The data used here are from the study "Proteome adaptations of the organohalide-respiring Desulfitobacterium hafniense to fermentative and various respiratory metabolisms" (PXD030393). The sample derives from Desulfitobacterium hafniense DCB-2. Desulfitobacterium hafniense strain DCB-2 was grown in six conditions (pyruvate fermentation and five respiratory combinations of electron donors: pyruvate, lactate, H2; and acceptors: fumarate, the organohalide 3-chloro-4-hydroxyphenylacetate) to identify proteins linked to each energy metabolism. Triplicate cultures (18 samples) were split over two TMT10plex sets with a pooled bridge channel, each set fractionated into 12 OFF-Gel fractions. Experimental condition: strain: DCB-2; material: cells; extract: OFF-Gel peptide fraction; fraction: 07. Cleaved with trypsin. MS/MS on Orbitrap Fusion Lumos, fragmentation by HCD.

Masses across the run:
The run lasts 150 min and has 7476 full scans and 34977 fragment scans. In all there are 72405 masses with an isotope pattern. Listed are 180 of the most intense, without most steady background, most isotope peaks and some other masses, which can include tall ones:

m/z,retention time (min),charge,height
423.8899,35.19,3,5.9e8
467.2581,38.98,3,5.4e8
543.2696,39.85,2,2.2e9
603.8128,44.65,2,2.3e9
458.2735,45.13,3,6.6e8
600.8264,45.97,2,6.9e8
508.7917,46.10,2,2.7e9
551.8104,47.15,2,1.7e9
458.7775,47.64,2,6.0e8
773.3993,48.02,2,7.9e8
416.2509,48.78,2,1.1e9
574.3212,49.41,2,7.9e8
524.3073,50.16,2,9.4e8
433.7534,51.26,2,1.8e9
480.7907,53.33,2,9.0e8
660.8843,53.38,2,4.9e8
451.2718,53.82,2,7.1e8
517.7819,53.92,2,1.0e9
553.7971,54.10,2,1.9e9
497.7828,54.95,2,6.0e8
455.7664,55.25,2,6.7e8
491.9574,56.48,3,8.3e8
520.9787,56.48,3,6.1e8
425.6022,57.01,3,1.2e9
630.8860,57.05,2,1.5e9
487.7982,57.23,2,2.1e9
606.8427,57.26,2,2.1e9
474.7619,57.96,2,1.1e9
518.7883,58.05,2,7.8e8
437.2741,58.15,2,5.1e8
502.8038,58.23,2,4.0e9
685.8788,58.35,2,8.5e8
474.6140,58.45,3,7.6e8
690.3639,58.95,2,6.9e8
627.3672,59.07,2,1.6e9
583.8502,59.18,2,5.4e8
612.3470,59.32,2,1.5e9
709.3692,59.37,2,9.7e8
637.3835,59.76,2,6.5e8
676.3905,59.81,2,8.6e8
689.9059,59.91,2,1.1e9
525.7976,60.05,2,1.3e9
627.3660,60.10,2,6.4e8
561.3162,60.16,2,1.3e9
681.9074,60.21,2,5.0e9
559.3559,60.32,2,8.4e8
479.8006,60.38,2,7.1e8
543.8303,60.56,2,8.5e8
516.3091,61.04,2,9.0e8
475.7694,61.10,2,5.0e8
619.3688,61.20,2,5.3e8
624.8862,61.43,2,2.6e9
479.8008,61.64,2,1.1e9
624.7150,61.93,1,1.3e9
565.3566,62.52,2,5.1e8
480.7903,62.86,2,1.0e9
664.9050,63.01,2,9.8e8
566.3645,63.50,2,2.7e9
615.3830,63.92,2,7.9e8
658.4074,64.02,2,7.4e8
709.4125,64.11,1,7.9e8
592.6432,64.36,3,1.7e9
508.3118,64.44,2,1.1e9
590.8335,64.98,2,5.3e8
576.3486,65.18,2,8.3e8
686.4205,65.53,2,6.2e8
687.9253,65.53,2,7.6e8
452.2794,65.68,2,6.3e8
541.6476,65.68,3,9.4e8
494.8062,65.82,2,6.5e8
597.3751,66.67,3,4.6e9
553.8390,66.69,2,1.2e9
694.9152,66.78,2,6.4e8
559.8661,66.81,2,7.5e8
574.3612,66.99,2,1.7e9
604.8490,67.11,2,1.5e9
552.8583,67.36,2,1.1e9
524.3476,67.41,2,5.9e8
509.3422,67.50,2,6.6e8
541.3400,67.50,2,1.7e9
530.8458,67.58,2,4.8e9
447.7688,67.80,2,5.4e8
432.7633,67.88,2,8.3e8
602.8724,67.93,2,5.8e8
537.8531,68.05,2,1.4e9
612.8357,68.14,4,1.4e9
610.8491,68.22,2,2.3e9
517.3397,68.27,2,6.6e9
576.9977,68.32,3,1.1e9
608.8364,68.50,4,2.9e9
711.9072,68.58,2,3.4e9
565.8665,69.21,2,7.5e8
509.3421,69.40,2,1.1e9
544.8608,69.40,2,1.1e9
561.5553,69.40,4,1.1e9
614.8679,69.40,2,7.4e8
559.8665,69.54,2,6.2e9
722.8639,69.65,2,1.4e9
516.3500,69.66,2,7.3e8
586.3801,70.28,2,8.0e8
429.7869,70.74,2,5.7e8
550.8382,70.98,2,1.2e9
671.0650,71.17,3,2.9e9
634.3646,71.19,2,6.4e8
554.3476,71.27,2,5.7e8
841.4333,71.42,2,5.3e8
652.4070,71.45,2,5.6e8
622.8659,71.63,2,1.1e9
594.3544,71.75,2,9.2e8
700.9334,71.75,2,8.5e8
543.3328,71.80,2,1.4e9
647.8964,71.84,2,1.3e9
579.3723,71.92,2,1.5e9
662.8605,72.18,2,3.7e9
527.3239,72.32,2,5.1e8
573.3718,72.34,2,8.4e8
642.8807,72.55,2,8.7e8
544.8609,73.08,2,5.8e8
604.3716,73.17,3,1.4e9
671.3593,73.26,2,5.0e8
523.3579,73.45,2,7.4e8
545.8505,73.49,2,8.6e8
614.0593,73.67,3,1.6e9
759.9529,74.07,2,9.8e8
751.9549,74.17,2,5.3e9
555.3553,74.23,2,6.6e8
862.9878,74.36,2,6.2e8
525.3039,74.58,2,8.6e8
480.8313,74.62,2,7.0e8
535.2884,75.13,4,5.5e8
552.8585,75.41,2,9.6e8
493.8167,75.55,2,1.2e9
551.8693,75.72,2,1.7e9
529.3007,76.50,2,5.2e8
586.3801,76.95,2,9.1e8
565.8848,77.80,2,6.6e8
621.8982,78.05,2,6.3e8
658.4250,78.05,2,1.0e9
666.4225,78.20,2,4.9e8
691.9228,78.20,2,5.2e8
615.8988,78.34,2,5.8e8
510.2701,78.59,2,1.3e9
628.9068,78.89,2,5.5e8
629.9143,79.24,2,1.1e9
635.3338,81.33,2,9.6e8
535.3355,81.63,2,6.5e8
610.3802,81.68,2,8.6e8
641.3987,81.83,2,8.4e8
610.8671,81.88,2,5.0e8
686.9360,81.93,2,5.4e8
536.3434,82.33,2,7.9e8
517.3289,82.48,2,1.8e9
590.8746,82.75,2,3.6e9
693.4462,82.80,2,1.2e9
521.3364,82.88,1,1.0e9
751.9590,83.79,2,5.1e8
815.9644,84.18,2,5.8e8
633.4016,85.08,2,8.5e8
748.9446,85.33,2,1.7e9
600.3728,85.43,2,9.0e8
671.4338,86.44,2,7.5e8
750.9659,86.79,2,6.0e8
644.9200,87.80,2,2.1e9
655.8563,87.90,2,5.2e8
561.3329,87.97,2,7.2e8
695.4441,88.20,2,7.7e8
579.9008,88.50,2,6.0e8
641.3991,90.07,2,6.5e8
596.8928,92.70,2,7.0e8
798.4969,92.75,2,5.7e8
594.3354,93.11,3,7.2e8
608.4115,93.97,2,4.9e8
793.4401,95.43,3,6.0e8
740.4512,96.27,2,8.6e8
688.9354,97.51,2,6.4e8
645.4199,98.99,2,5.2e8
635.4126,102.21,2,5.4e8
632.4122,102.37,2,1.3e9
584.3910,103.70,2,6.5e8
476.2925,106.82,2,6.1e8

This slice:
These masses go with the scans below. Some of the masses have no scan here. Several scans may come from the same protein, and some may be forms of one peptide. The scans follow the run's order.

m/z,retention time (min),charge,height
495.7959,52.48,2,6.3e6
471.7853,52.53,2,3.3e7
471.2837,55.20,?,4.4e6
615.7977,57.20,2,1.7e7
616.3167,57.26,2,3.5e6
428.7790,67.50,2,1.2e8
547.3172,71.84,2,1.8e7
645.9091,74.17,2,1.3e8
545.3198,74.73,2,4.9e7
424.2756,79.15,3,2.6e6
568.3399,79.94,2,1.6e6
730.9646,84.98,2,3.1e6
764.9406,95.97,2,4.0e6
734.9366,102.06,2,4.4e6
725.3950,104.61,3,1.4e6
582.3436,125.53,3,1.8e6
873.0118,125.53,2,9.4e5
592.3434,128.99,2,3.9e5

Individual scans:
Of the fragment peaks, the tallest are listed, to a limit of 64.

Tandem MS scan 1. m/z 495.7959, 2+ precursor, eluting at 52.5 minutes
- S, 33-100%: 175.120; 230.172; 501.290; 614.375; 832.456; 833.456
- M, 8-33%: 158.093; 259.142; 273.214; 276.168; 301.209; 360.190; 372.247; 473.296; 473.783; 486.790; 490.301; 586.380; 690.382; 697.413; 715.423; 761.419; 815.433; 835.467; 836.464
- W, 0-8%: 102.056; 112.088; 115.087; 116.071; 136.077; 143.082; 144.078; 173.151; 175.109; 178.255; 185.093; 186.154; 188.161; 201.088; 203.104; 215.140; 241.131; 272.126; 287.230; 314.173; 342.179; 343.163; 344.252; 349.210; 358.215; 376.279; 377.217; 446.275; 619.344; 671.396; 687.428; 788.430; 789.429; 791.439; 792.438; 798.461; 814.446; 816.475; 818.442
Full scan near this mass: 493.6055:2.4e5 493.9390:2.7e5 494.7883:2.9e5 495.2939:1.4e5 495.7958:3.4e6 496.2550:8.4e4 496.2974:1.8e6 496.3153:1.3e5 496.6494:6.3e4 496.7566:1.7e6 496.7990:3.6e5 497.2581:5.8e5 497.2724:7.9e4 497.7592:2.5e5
Leading candidate: [+229.1629]-AAEITTR (very high)
Source protein: Glutamate 5-kinase (proB, Q24XR7)
Annotation: 102.056: immonium E; 112.088: immonium R-NH3; 158.093: y1-NH3; 175.109: int(TT-CO); 175.120: y1; 185.093: int(TT-H2O); 201.088: int(AE); 203.104: int(TT); 215.140: int(IT); 230.172: intact tag; 259.142: y2-NH3; 273.214: a1; 276.168: y2; 301.209: b1; 314.173: int(AEI); 344.252: a2; 360.190: y3-NH3; 372.247: b2; 377.217: y3; 473.296: a3; 486.790: precursor-H2O 2+; 490.301: y4; 501.290: b3; 586.380: a4; 614.375: b4; 619.344: y5; 687.428: a5; 690.382: y6; 697.413: b5-H2O; 715.423: b5; 798.461: b6-H2O; 816.475: b6

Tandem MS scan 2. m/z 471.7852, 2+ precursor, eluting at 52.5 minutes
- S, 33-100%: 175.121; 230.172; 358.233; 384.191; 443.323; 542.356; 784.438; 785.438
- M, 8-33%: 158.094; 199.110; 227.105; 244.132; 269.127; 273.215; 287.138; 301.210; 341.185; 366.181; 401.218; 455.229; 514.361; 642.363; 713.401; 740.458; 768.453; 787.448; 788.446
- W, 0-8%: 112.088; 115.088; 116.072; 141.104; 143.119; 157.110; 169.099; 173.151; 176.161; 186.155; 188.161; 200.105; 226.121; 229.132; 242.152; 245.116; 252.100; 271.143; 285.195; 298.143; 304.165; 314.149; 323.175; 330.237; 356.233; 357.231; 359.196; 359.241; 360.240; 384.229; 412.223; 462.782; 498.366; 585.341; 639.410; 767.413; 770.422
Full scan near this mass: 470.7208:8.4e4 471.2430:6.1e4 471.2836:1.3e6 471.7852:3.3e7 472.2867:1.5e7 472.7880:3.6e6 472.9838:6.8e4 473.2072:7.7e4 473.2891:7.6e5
Leading candidate: [+229.1629]-AGIAPER (low)
Source protein: Formamidopyrimidine-DNA glycosylase (mutM, B8FU83), if the peptide is right
Annotation: 112.088: immonium R-NH3; 141.104: int(AP-CO); 157.110: y1-H2O; 158.094: y1-NH3; 169.099: int(AP); 175.121: y1; 199.110: int(PE-CO); 227.105: int(PE); 230.172: intact tag; 242.152: int(GIA); 273.215: a1; 287.138: y2-NH3; 298.143: int(APE); 301.210: b1; 304.165: y2; 330.237: a2; 358.233: b2; 384.191: y3-NH3; 401.218: y3; 443.323: a3; 455.229: y4-NH3; 462.782: precursor-H2O 2+; 514.361: a4; 542.356: b4; 585.341: y5; 639.410: b5; 642.363: y6; 740.458: a6; 768.453: b6

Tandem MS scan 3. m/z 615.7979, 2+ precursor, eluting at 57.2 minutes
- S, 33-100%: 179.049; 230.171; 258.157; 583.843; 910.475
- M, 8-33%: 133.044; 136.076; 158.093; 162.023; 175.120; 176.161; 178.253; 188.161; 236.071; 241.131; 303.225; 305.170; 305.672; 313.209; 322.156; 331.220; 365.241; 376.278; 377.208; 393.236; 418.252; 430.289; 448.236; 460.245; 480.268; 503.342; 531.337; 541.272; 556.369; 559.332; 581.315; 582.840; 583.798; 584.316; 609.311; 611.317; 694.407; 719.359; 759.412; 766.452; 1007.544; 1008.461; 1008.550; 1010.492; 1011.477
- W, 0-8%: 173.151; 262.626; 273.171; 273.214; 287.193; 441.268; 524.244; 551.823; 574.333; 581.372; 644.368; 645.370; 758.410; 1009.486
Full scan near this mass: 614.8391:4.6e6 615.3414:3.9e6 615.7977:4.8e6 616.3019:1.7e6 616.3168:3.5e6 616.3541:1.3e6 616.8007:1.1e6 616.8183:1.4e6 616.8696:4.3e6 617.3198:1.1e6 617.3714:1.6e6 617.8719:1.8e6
Leading candidate: none found

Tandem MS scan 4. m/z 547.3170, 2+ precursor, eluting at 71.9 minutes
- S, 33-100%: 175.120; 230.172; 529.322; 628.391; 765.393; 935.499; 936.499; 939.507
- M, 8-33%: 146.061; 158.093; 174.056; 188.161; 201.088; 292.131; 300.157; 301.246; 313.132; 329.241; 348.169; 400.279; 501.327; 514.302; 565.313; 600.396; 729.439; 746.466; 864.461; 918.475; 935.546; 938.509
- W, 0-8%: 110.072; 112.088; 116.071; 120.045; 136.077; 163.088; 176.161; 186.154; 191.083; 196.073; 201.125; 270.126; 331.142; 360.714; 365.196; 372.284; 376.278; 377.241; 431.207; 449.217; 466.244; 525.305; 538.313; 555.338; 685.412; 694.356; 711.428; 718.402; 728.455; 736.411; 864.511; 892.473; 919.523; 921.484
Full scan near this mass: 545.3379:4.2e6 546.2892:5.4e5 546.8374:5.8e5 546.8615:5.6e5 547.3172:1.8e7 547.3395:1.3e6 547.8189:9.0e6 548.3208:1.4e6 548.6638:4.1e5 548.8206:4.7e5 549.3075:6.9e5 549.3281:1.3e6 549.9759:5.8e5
Leading candidate: [+229.1629]-VAEVTW[+3.9949]R (high)
Source protein: 4Fe-4S ferredoxin-type domain-containing protein (Dhaf_2910, B8FYL0)
Annotation: 112.088: immonium R-NH3; 158.093: y1-NH3; 175.120: y1; 201.088: int(AE); 201.125: int(VT); 230.172: intact tag; 292.131: int(TW[+3.9949]); 300.157: int(AEV); 301.246: a1; 329.241: b1; 348.169: y2-NH3; 365.196: y2; 372.284: a2; 400.279: b2; 449.217: y3-NH3; 466.244: y3; 501.327: a3; 529.322: b3; 538.313: precursor-H2O 2+; 565.313: y4; 600.396: a4; 628.391: b4; 694.356: y5; 711.428: b5-H2O; 729.439: b5; 765.393: y6; 919.523: b6

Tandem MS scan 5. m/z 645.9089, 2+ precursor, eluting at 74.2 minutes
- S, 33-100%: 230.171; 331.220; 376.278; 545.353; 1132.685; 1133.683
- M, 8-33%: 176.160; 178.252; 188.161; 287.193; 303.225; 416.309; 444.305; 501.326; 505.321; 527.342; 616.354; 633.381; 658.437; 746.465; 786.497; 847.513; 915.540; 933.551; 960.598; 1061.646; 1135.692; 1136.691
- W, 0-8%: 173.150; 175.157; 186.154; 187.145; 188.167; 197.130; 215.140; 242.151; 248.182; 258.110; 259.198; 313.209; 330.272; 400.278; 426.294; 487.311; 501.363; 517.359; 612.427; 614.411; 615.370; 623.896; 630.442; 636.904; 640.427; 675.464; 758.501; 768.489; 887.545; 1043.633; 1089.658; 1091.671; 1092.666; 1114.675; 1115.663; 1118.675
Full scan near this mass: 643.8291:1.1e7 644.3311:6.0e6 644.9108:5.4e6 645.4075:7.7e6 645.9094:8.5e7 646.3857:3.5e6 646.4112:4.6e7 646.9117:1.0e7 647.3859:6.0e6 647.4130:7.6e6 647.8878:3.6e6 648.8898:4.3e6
Leading candidate: [+229.1629]-TLTLQEK[+229.1629] (very high)
Source protein: Glycosyl transferase family 2 (Dhaf_4188, B8FTV3)
Annotation: 187.145: int(LT-CO); 197.130: int(LT-H2O); 215.140: int(LT); 230.171: intact tag; 242.151: int(LQ); 258.110: int(QE); 303.225: a1; 331.220: b1; 376.278: y1; 416.309: a2; 426.294: b2-H2O; 444.305: b2; 487.311: y2-H2O; 505.321: y2; 517.359: a3; 527.342: b3-H2O; 545.353: b3; 615.370: y3-H2O; 616.354: y3-NH3; 630.442: a4; 633.381: y3; 636.904: precursor-H2O 2+; 640.427: b4-H2O; 658.437: b4; 746.465: y4; 758.501: a5; 768.489: b5-H2O; 786.497: b5; 847.513: y5; 887.545: a6; 915.540: b6; 960.598: y6

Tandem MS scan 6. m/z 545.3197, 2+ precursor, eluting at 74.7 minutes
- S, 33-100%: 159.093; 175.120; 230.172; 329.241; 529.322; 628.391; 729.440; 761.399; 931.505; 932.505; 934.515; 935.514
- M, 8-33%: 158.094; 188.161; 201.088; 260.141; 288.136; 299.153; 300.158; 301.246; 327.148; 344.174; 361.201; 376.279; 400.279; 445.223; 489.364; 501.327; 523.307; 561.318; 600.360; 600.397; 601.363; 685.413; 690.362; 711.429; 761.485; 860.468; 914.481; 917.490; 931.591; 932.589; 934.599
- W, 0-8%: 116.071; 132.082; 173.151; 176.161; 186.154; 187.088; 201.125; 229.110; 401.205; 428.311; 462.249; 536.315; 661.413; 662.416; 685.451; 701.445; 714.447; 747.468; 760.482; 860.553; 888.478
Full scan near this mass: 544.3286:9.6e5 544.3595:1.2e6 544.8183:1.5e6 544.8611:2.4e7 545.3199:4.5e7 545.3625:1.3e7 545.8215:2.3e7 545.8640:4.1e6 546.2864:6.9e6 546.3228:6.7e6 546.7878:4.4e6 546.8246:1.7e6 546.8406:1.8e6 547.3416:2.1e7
Relative to scan 4, this peptide measures about 3.99 Da lighter. Recurring here: scan 4's b1, b2, b3, b4, b5 and y1. Shifted by that mass: scan 4's y2 to 361.201, y3 to 462.249, y4 to 561.318, y5 to 690.362, y6 to 761.399.
Leading candidate: [+229.1629]-VAEVTWR (very high)
Source protein: 4Fe-4S ferredoxin-type domain-containing protein (Dhaf_2910, B8FYL0)
Annotation: 158.094: y1-NH3; 159.093: immonium W; 175.120: y1; 201.088: int(AE); 201.125: int(VT); 230.172: intact tag; 260.141: int(TW-CO); 288.136: int(TW); 300.158: int(AEV); 301.246: a1; 329.241: b1; 344.174: y2-NH3; 361.201: y2; 400.279: b2; 401.205: int(AEVT); 445.223: y3-NH3; 462.249: y3; 501.327: a3; 529.322: b3; 536.315: precursor-H2O 2+; 561.318: y4; 600.397: a4; 628.391: b4; 690.362: y5; 701.445: a5; 711.429: b5-H2O; 729.440: b5; 761.399: y6

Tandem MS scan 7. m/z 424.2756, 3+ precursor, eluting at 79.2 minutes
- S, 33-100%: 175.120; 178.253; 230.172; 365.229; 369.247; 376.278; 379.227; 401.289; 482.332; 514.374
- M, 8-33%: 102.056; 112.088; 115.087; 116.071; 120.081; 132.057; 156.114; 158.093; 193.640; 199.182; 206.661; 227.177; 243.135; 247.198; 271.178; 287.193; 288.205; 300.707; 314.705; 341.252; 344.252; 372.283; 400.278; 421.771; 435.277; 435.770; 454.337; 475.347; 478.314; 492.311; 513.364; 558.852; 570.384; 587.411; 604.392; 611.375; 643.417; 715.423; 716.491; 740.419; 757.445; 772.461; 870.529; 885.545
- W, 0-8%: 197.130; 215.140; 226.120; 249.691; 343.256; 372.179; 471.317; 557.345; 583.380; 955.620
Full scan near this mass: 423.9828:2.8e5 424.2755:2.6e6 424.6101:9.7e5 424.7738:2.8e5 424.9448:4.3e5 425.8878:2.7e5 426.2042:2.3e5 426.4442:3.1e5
Leading candidate: [+229.1629]-RIEEILIR (very high)
Source protein: Formamidopyrimidine-DNA glycosylase (mutM, B8FU83)
Annotation: 102.056: immonium E; 112.088: immonium R-NH3; 158.093: y1-NH3; 175.120: y1; 193.640: b1 2+; 199.182: int(IL-CO); 215.140: int(IE-CO); 227.177: int(IL); 230.172: intact tag; 243.135: int(IE); 271.178: y2-NH3; 288.205: y2; 314.705: b3 2+; 372.179: int(IEE); 379.227: b4 2+; 401.289: y3; 435.770: b5 2+; 482.332: b2-NH3; 492.311: b6 2+; 514.374: y4; 611.375: b3-NH3; 643.417: y5; 740.419: b4-NH3; 757.445: b4; 772.461: y6; 870.529: b5; 885.545: y7

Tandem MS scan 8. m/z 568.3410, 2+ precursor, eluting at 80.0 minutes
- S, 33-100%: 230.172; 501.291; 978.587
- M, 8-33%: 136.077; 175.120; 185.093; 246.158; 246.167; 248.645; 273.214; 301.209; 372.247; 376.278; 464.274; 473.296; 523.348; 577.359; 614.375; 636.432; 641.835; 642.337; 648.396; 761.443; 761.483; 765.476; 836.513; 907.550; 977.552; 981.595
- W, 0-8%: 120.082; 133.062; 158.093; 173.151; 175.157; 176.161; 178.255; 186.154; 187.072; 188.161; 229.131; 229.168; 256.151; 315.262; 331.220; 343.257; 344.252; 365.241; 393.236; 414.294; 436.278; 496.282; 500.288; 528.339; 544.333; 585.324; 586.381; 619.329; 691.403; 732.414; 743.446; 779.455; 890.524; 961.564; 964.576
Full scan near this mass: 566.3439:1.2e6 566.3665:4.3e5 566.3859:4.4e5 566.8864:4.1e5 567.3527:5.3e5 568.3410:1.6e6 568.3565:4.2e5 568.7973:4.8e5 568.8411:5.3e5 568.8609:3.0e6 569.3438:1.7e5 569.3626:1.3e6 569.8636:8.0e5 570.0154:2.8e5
Leading candidate: [+229.1629]-YALALEAR (very high)
Source protein: Glutamate 5-kinase (proB, Q24XR7)
Annotation: 136.077: immonium Y; 158.093: y1-NH3; 175.120: y1; 229.131: y2-NH3; 230.172: intact tag; 246.158: y2; 365.241: a1; 393.236: b1; 436.278: a2; 464.274: b2; 577.359: b3; 648.396: b4; 743.446: y7; 761.483: b5; 890.524: b6; 961.564: b7

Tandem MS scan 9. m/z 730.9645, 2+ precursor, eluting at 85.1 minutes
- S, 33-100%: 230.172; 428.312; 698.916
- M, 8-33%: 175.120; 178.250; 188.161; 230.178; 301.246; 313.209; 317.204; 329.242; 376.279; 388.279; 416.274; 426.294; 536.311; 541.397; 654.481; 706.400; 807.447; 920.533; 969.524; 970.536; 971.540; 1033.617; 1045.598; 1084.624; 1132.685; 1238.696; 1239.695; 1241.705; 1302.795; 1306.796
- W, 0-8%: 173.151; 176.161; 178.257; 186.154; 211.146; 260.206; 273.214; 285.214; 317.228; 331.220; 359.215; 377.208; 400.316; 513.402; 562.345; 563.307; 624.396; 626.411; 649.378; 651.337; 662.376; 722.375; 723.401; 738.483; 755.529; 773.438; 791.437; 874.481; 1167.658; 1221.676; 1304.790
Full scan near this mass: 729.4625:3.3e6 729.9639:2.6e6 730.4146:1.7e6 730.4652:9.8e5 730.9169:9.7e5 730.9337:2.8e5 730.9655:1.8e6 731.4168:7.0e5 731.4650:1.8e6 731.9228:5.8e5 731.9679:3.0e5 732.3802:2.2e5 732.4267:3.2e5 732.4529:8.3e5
Leading candidate: [+229.1629]-VVILTGSGEK[+229.1629] (very high)
Source protein: short-chain-enoyl-CoA hydratase (Dhaf_2856, B8FXG0)
Annotation: 230.172: intact tag; 301.246: a1; 329.242: b1; 376.279: y1; 400.316: a2; 428.312: b2; 513.402: a3; 541.397: b3; 562.345: y3; 649.378: y4; 654.481: b4; 706.400: y5; 755.529: b5; 807.447: y6; 920.533: y7; 1033.617: y8; 1132.685: y9

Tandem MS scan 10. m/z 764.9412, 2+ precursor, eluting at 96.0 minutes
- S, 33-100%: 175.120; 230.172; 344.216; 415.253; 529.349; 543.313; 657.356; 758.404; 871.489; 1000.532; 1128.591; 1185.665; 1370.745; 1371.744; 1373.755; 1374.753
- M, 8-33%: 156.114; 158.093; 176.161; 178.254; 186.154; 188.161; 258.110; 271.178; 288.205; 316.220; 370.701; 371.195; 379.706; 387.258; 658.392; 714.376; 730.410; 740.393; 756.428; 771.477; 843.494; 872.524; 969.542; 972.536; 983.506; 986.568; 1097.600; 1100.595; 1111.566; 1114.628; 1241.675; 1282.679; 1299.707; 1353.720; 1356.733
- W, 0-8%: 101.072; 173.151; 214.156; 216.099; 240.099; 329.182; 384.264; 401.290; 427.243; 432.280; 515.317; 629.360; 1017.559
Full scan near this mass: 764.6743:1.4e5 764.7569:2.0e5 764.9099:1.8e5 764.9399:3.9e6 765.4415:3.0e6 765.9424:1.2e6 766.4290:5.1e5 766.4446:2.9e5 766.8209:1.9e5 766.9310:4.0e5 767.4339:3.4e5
Leading candidate: [+229.1629]-NAQNTLEQLLR (very high)
Source protein: Glutamate 5-kinase (proB, Q24XR7)
Annotation: 101.072: immonium Q; 158.093: y1-NH3; 175.120: y1; 216.099: int(NT); 230.172: intact tag; 240.099: int(EQ-H2O); 258.110: int(EQ); 271.178: y2-NH3; 288.205: y2; 316.220: a1; 329.182: int(NTL); 344.216: b1; 371.195: int(LEQ); 384.264: y3-NH3; 387.258: a2; 401.290: y3; 415.253: b2; 515.317: a3; 529.349: y4; 543.313: b3; 629.360: a4; 657.356: b4; 658.392: y5; 730.410: a5; 740.393: b5-H2O; 756.428: precursor-NH3 2+; 758.404: b5; 771.477: y6; 843.494: a6; 871.489: b6; 872.524: y7; 969.542: y8-NH3; 972.536: a7; 983.506: b7-NH3; 986.568: y8; 1000.532: b7; 1097.600: y9-NH3; 1100.595: a8; 1111.566: b8-NH3; 1114.628: y9; 1128.591: b8; 1185.665: y10; 1241.675: b9

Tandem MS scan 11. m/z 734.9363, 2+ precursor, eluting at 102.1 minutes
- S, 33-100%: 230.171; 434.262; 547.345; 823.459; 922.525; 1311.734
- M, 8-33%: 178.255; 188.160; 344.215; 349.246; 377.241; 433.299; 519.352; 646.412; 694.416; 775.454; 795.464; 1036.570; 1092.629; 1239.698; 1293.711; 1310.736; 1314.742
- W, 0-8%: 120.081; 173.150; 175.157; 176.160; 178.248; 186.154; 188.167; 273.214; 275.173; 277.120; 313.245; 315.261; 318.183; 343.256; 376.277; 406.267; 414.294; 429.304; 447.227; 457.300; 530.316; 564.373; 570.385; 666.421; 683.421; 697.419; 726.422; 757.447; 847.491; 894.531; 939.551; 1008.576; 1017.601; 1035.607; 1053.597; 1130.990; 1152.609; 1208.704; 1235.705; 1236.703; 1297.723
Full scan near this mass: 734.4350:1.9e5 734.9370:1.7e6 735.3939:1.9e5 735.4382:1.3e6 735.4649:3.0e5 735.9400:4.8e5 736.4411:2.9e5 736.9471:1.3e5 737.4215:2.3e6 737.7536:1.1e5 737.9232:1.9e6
Leading candidate: [+229.1629]-FGIFEVNK[+229.1629]G (very high)
Source protein: tRNA (guanine-N(7)-)-methyltransferase (trmB, B8G1D7)
Annotation: 120.081: immonium F; 230.171: intact tag; 277.120: int(FE); 318.183: int(GIF); 349.246: a1; 377.241: b1; 406.267: a2; 433.299: y2; 434.262: b2; 447.227: int(GIFE); 519.352: a3; 530.316: y3-NH3; 547.345: b3; 646.412: y4; 666.421: a4; 694.416: b4; 697.419: b8 2+; 726.422: precursor-NH3 2+; 757.447: y5-H2O; 775.454: y5; 795.464: a5; 823.459: b5; 894.531: a6; 922.525: b6; 1008.576: a7; 1017.601: y7-H2O; 1035.607: y7; 1036.570: b7; 1092.629: y8

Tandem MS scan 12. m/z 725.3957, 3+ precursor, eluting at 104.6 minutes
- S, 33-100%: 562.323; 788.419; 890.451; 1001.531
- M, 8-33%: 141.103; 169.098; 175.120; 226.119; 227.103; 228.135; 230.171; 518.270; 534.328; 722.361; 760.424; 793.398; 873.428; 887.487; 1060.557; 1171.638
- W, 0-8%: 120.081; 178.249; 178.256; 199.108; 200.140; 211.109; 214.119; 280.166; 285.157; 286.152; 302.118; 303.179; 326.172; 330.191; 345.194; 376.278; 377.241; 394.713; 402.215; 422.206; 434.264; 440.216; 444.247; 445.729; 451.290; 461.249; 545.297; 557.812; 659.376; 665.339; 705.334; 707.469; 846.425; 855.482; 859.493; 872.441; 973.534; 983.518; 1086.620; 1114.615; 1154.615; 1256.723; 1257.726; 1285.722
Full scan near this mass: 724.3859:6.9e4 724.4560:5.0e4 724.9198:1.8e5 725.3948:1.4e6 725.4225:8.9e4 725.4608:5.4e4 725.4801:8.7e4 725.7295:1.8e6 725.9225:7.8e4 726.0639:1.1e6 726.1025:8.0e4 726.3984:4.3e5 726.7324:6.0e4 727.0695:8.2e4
Leading candidate: [+229.1629]-FGQPEVNLGIPAGFGGTQR (very high)
Source protein: short-chain-enoyl-CoA hydratase (Dhaf_2856, B8FXG0)
Annotation: 120.081: immonium F; 141.103: int(PA-CO); 169.098: int(PA); 175.120: y1; 199.108: int(PE-CO); 200.140: int(NL-CO); 214.119: int(VN); 226.119: int(QP); 227.103: int(PE); 228.135: int(NL); 230.171: intact tag; 285.157: int(NLG); 286.152: y2-NH3; 303.179: y2; 326.172: int(PEV); 377.241: b1; 434.264: b2; 440.216: int(PEVN); 445.729: y9 2+; 461.249: y4; 518.270: y5; 534.328: a3; 545.297: b3-NH3; 562.323: b3; 659.376: b4; 665.339: y6; 705.334: y7-NH3; 722.361: y7; 760.424: a5; 788.419: b5; 793.398: y8; 859.493: a6; 872.441: y9-H2O; 873.428: y9-NH3; 887.487: b6; 890.451: y9; 973.534: a7; 983.518: b7-H2O; 1001.531: b7; 1060.557: y11; 1086.620: a8; 1114.615: b8; 1154.615: b9-NH3; 1171.638: b9

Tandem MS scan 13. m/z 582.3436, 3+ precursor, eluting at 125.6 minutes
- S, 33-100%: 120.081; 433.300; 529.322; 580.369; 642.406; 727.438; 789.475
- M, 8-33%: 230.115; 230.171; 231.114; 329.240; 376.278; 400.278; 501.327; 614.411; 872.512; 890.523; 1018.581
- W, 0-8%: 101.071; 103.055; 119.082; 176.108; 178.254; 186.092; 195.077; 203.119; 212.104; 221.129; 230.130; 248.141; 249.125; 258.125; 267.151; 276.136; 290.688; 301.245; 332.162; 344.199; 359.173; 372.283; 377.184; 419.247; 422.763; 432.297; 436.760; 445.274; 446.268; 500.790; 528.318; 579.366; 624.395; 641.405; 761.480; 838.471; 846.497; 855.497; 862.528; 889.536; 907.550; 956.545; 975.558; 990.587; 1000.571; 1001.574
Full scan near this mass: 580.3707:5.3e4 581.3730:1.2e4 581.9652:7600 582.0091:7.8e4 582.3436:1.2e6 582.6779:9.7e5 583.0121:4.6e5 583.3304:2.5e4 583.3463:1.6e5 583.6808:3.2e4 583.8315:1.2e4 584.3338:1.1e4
Leading candidate: [+229.1629]-VAEIFTQFFGK[+229.1629] (very high)
Source protein: 4Fe-4S ferredoxin-type domain-containing protein (Dhaf_2910, B8FYL0)
Annotation: 101.071: immonium Q; 120.081: immonium F; 212.104: int(TQ-H2O); 221.129: int(FT-CO); 230.115: int(TQ); 230.171: intact tag; 231.114: int(FT-H2O); 248.141: int(QF-CO); 249.125: int(FT); 276.136: int(QF); 290.688: y3 2+; 301.245: a1; 329.240: b1; 359.173: int(FTQ-H2O); 372.283: a2; 376.278: y1; 377.184: int(FTQ); 400.278: b2; 433.300: y2; 501.327: a3; 529.322: b3; 580.369: y3; 614.411: a4; 624.395: b4-H2O; 642.406: b4; 727.438: y4; 761.480: a5; 789.475: b5; 838.471: y5-NH3; 855.497: y5; 862.528: a6; 872.512: b6-H2O; 890.523: b6; 956.545: y6; 990.587: a7; 1000.571: b7-H2O; 1001.574: b7-H2O iso1; 1018.581: b7

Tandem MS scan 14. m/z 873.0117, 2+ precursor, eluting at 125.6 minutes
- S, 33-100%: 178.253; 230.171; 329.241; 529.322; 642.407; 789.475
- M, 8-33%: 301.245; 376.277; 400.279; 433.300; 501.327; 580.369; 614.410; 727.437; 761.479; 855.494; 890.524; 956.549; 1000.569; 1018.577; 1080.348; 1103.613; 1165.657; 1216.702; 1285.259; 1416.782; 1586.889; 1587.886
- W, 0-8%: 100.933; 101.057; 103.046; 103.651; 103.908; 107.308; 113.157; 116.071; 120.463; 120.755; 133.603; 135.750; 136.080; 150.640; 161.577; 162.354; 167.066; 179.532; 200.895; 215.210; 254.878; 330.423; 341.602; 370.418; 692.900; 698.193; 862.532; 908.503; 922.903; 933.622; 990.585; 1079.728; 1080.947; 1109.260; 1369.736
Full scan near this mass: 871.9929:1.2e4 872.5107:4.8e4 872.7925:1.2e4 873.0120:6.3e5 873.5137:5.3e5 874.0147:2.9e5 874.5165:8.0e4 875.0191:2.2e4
The same neutral mass as scan 13, in a different charge state and at about the same time. Shared peaks include that scan's b6, b7, y1, y2, y3, y4, y5 and y6.
Leading candidate: [+229.1629]-VAEIFTQFFGK[+229.1629] (very high)
Source protein: 4Fe-4S ferredoxin-type domain-containing protein (Dhaf_2910, B8FYL0)
Annotation: 230.171: intact tag; 301.245: a1; 329.241: b1; 376.277: y1; 400.279: b2; 433.300: y2; 501.327: a3; 529.322: b3; 580.369: y3; 614.410: a4; 642.407: b4; 727.437: y4; 761.479: a5; 789.475: b5; 855.494: y5; 862.532: a6; 890.524: b6; 956.549: y6; 990.585: a7; 1000.569: b7-H2O; 1018.577: b7; 1103.613: y7; 1165.657: b8; 1216.702: y8; 1369.736: b10; 1416.782: y10

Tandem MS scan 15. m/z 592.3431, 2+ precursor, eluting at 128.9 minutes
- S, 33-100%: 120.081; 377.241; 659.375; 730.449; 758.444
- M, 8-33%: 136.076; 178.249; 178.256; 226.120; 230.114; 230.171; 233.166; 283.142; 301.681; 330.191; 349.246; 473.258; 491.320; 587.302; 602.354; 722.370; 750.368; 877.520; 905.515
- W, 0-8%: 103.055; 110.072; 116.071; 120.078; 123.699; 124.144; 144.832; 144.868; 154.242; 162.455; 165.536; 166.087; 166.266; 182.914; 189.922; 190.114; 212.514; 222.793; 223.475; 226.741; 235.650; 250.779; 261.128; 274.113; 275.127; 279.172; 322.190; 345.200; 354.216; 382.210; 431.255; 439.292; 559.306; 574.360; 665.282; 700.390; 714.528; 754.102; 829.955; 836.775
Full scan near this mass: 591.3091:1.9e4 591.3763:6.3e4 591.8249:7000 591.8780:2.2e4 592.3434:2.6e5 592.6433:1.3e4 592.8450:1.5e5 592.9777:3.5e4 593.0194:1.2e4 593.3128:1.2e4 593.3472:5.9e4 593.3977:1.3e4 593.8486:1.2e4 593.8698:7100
Leading candidate: [+229.1629]-FPQGVFIF (very high)
Source protein: Guanylate kinase (gmk, Q24TX4)
Annotation: 120.081: immonium F; 166.087: y1; 226.120: int(PQ); 230.171: intact tag; 279.172: y2; 283.142: int(PQG); 349.246: a1; 377.241: b1; 382.210: int(PQGV); 574.360: a3; 602.354: b3; 659.375: b4; 730.449: a5; 758.444: b5; 877.520: a6; 905.515: b6

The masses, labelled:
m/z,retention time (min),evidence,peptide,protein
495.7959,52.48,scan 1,[+229.1629]-AAEITTR,proB
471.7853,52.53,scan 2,[+229.1629]-AGIAPER (only a guess),"mutM, if the peptide is right"
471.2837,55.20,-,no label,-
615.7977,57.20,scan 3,no label,-
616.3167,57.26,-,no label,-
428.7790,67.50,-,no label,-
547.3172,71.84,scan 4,[+229.1629]-VAEVTW[+3.9949]R,4Fe-4S ferredoxin-type domain-containing protein (B8FYL0)
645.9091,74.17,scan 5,[+229.1629]-TLTLQEK[+229.1629],Glycosyl transferase family 2 (B8FTV3)
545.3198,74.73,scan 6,[+229.1629]-VAEVTWR,4Fe-4S ferredoxin-type domain-containing protein (B8FYL0)
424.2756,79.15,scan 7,[+229.1629]-RIEEILIR,mutM
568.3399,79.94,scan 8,[+229.1629]-YALALEAR,proB
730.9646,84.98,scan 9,[+229.1629]-VVILTGSGEK[+229.1629],short-chain-enoyl-CoA hydratase (B8FXG0)
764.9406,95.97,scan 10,[+229.1629]-NAQNTLEQLLR,proB
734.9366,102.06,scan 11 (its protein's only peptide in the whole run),[+229.1629]-FGIFEVNK[+229.1629]G,trmB (rests on one peptide)
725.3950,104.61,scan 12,[+229.1629]-FGQPEVNLGIPAGFGGTQR,short-chain-enoyl-CoA hydratase (B8FXG0)
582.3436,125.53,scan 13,[+229.1629]-VAEIFTQFFGK[+229.1629],4Fe-4S ferredoxin-type domain-containing protein (B8FYL0)
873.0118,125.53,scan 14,[+229.1629]-VAEIFTQFFGK[+229.1629],4Fe-4S ferredoxin-type domain-containing protein (B8FYL0)
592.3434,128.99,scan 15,[+229.1629]-FPQGVFIF,gmk

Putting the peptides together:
- Scans 1, 8 and 10: 3 peptides of Glutamate 5-kinase (proB, Q24XR7). These scans cover residues 87-94, 116-126 and 219-225 of its 369 residues.
- Scans 4, 6, 13 and 14: 2 peptides of 4Fe-4S ferredoxin-type domain-containing protein (Dhaf_2910, B8FYL0). These scans cover residues 161-171 and 250-256 of its 400 residues.
- Scans 9 and 12: 2 peptides of short-chain-enoyl-CoA hydratase (Dhaf_2856, B8FXG0). These scans cover residues 51-60 and 130-148 of its 260 residues.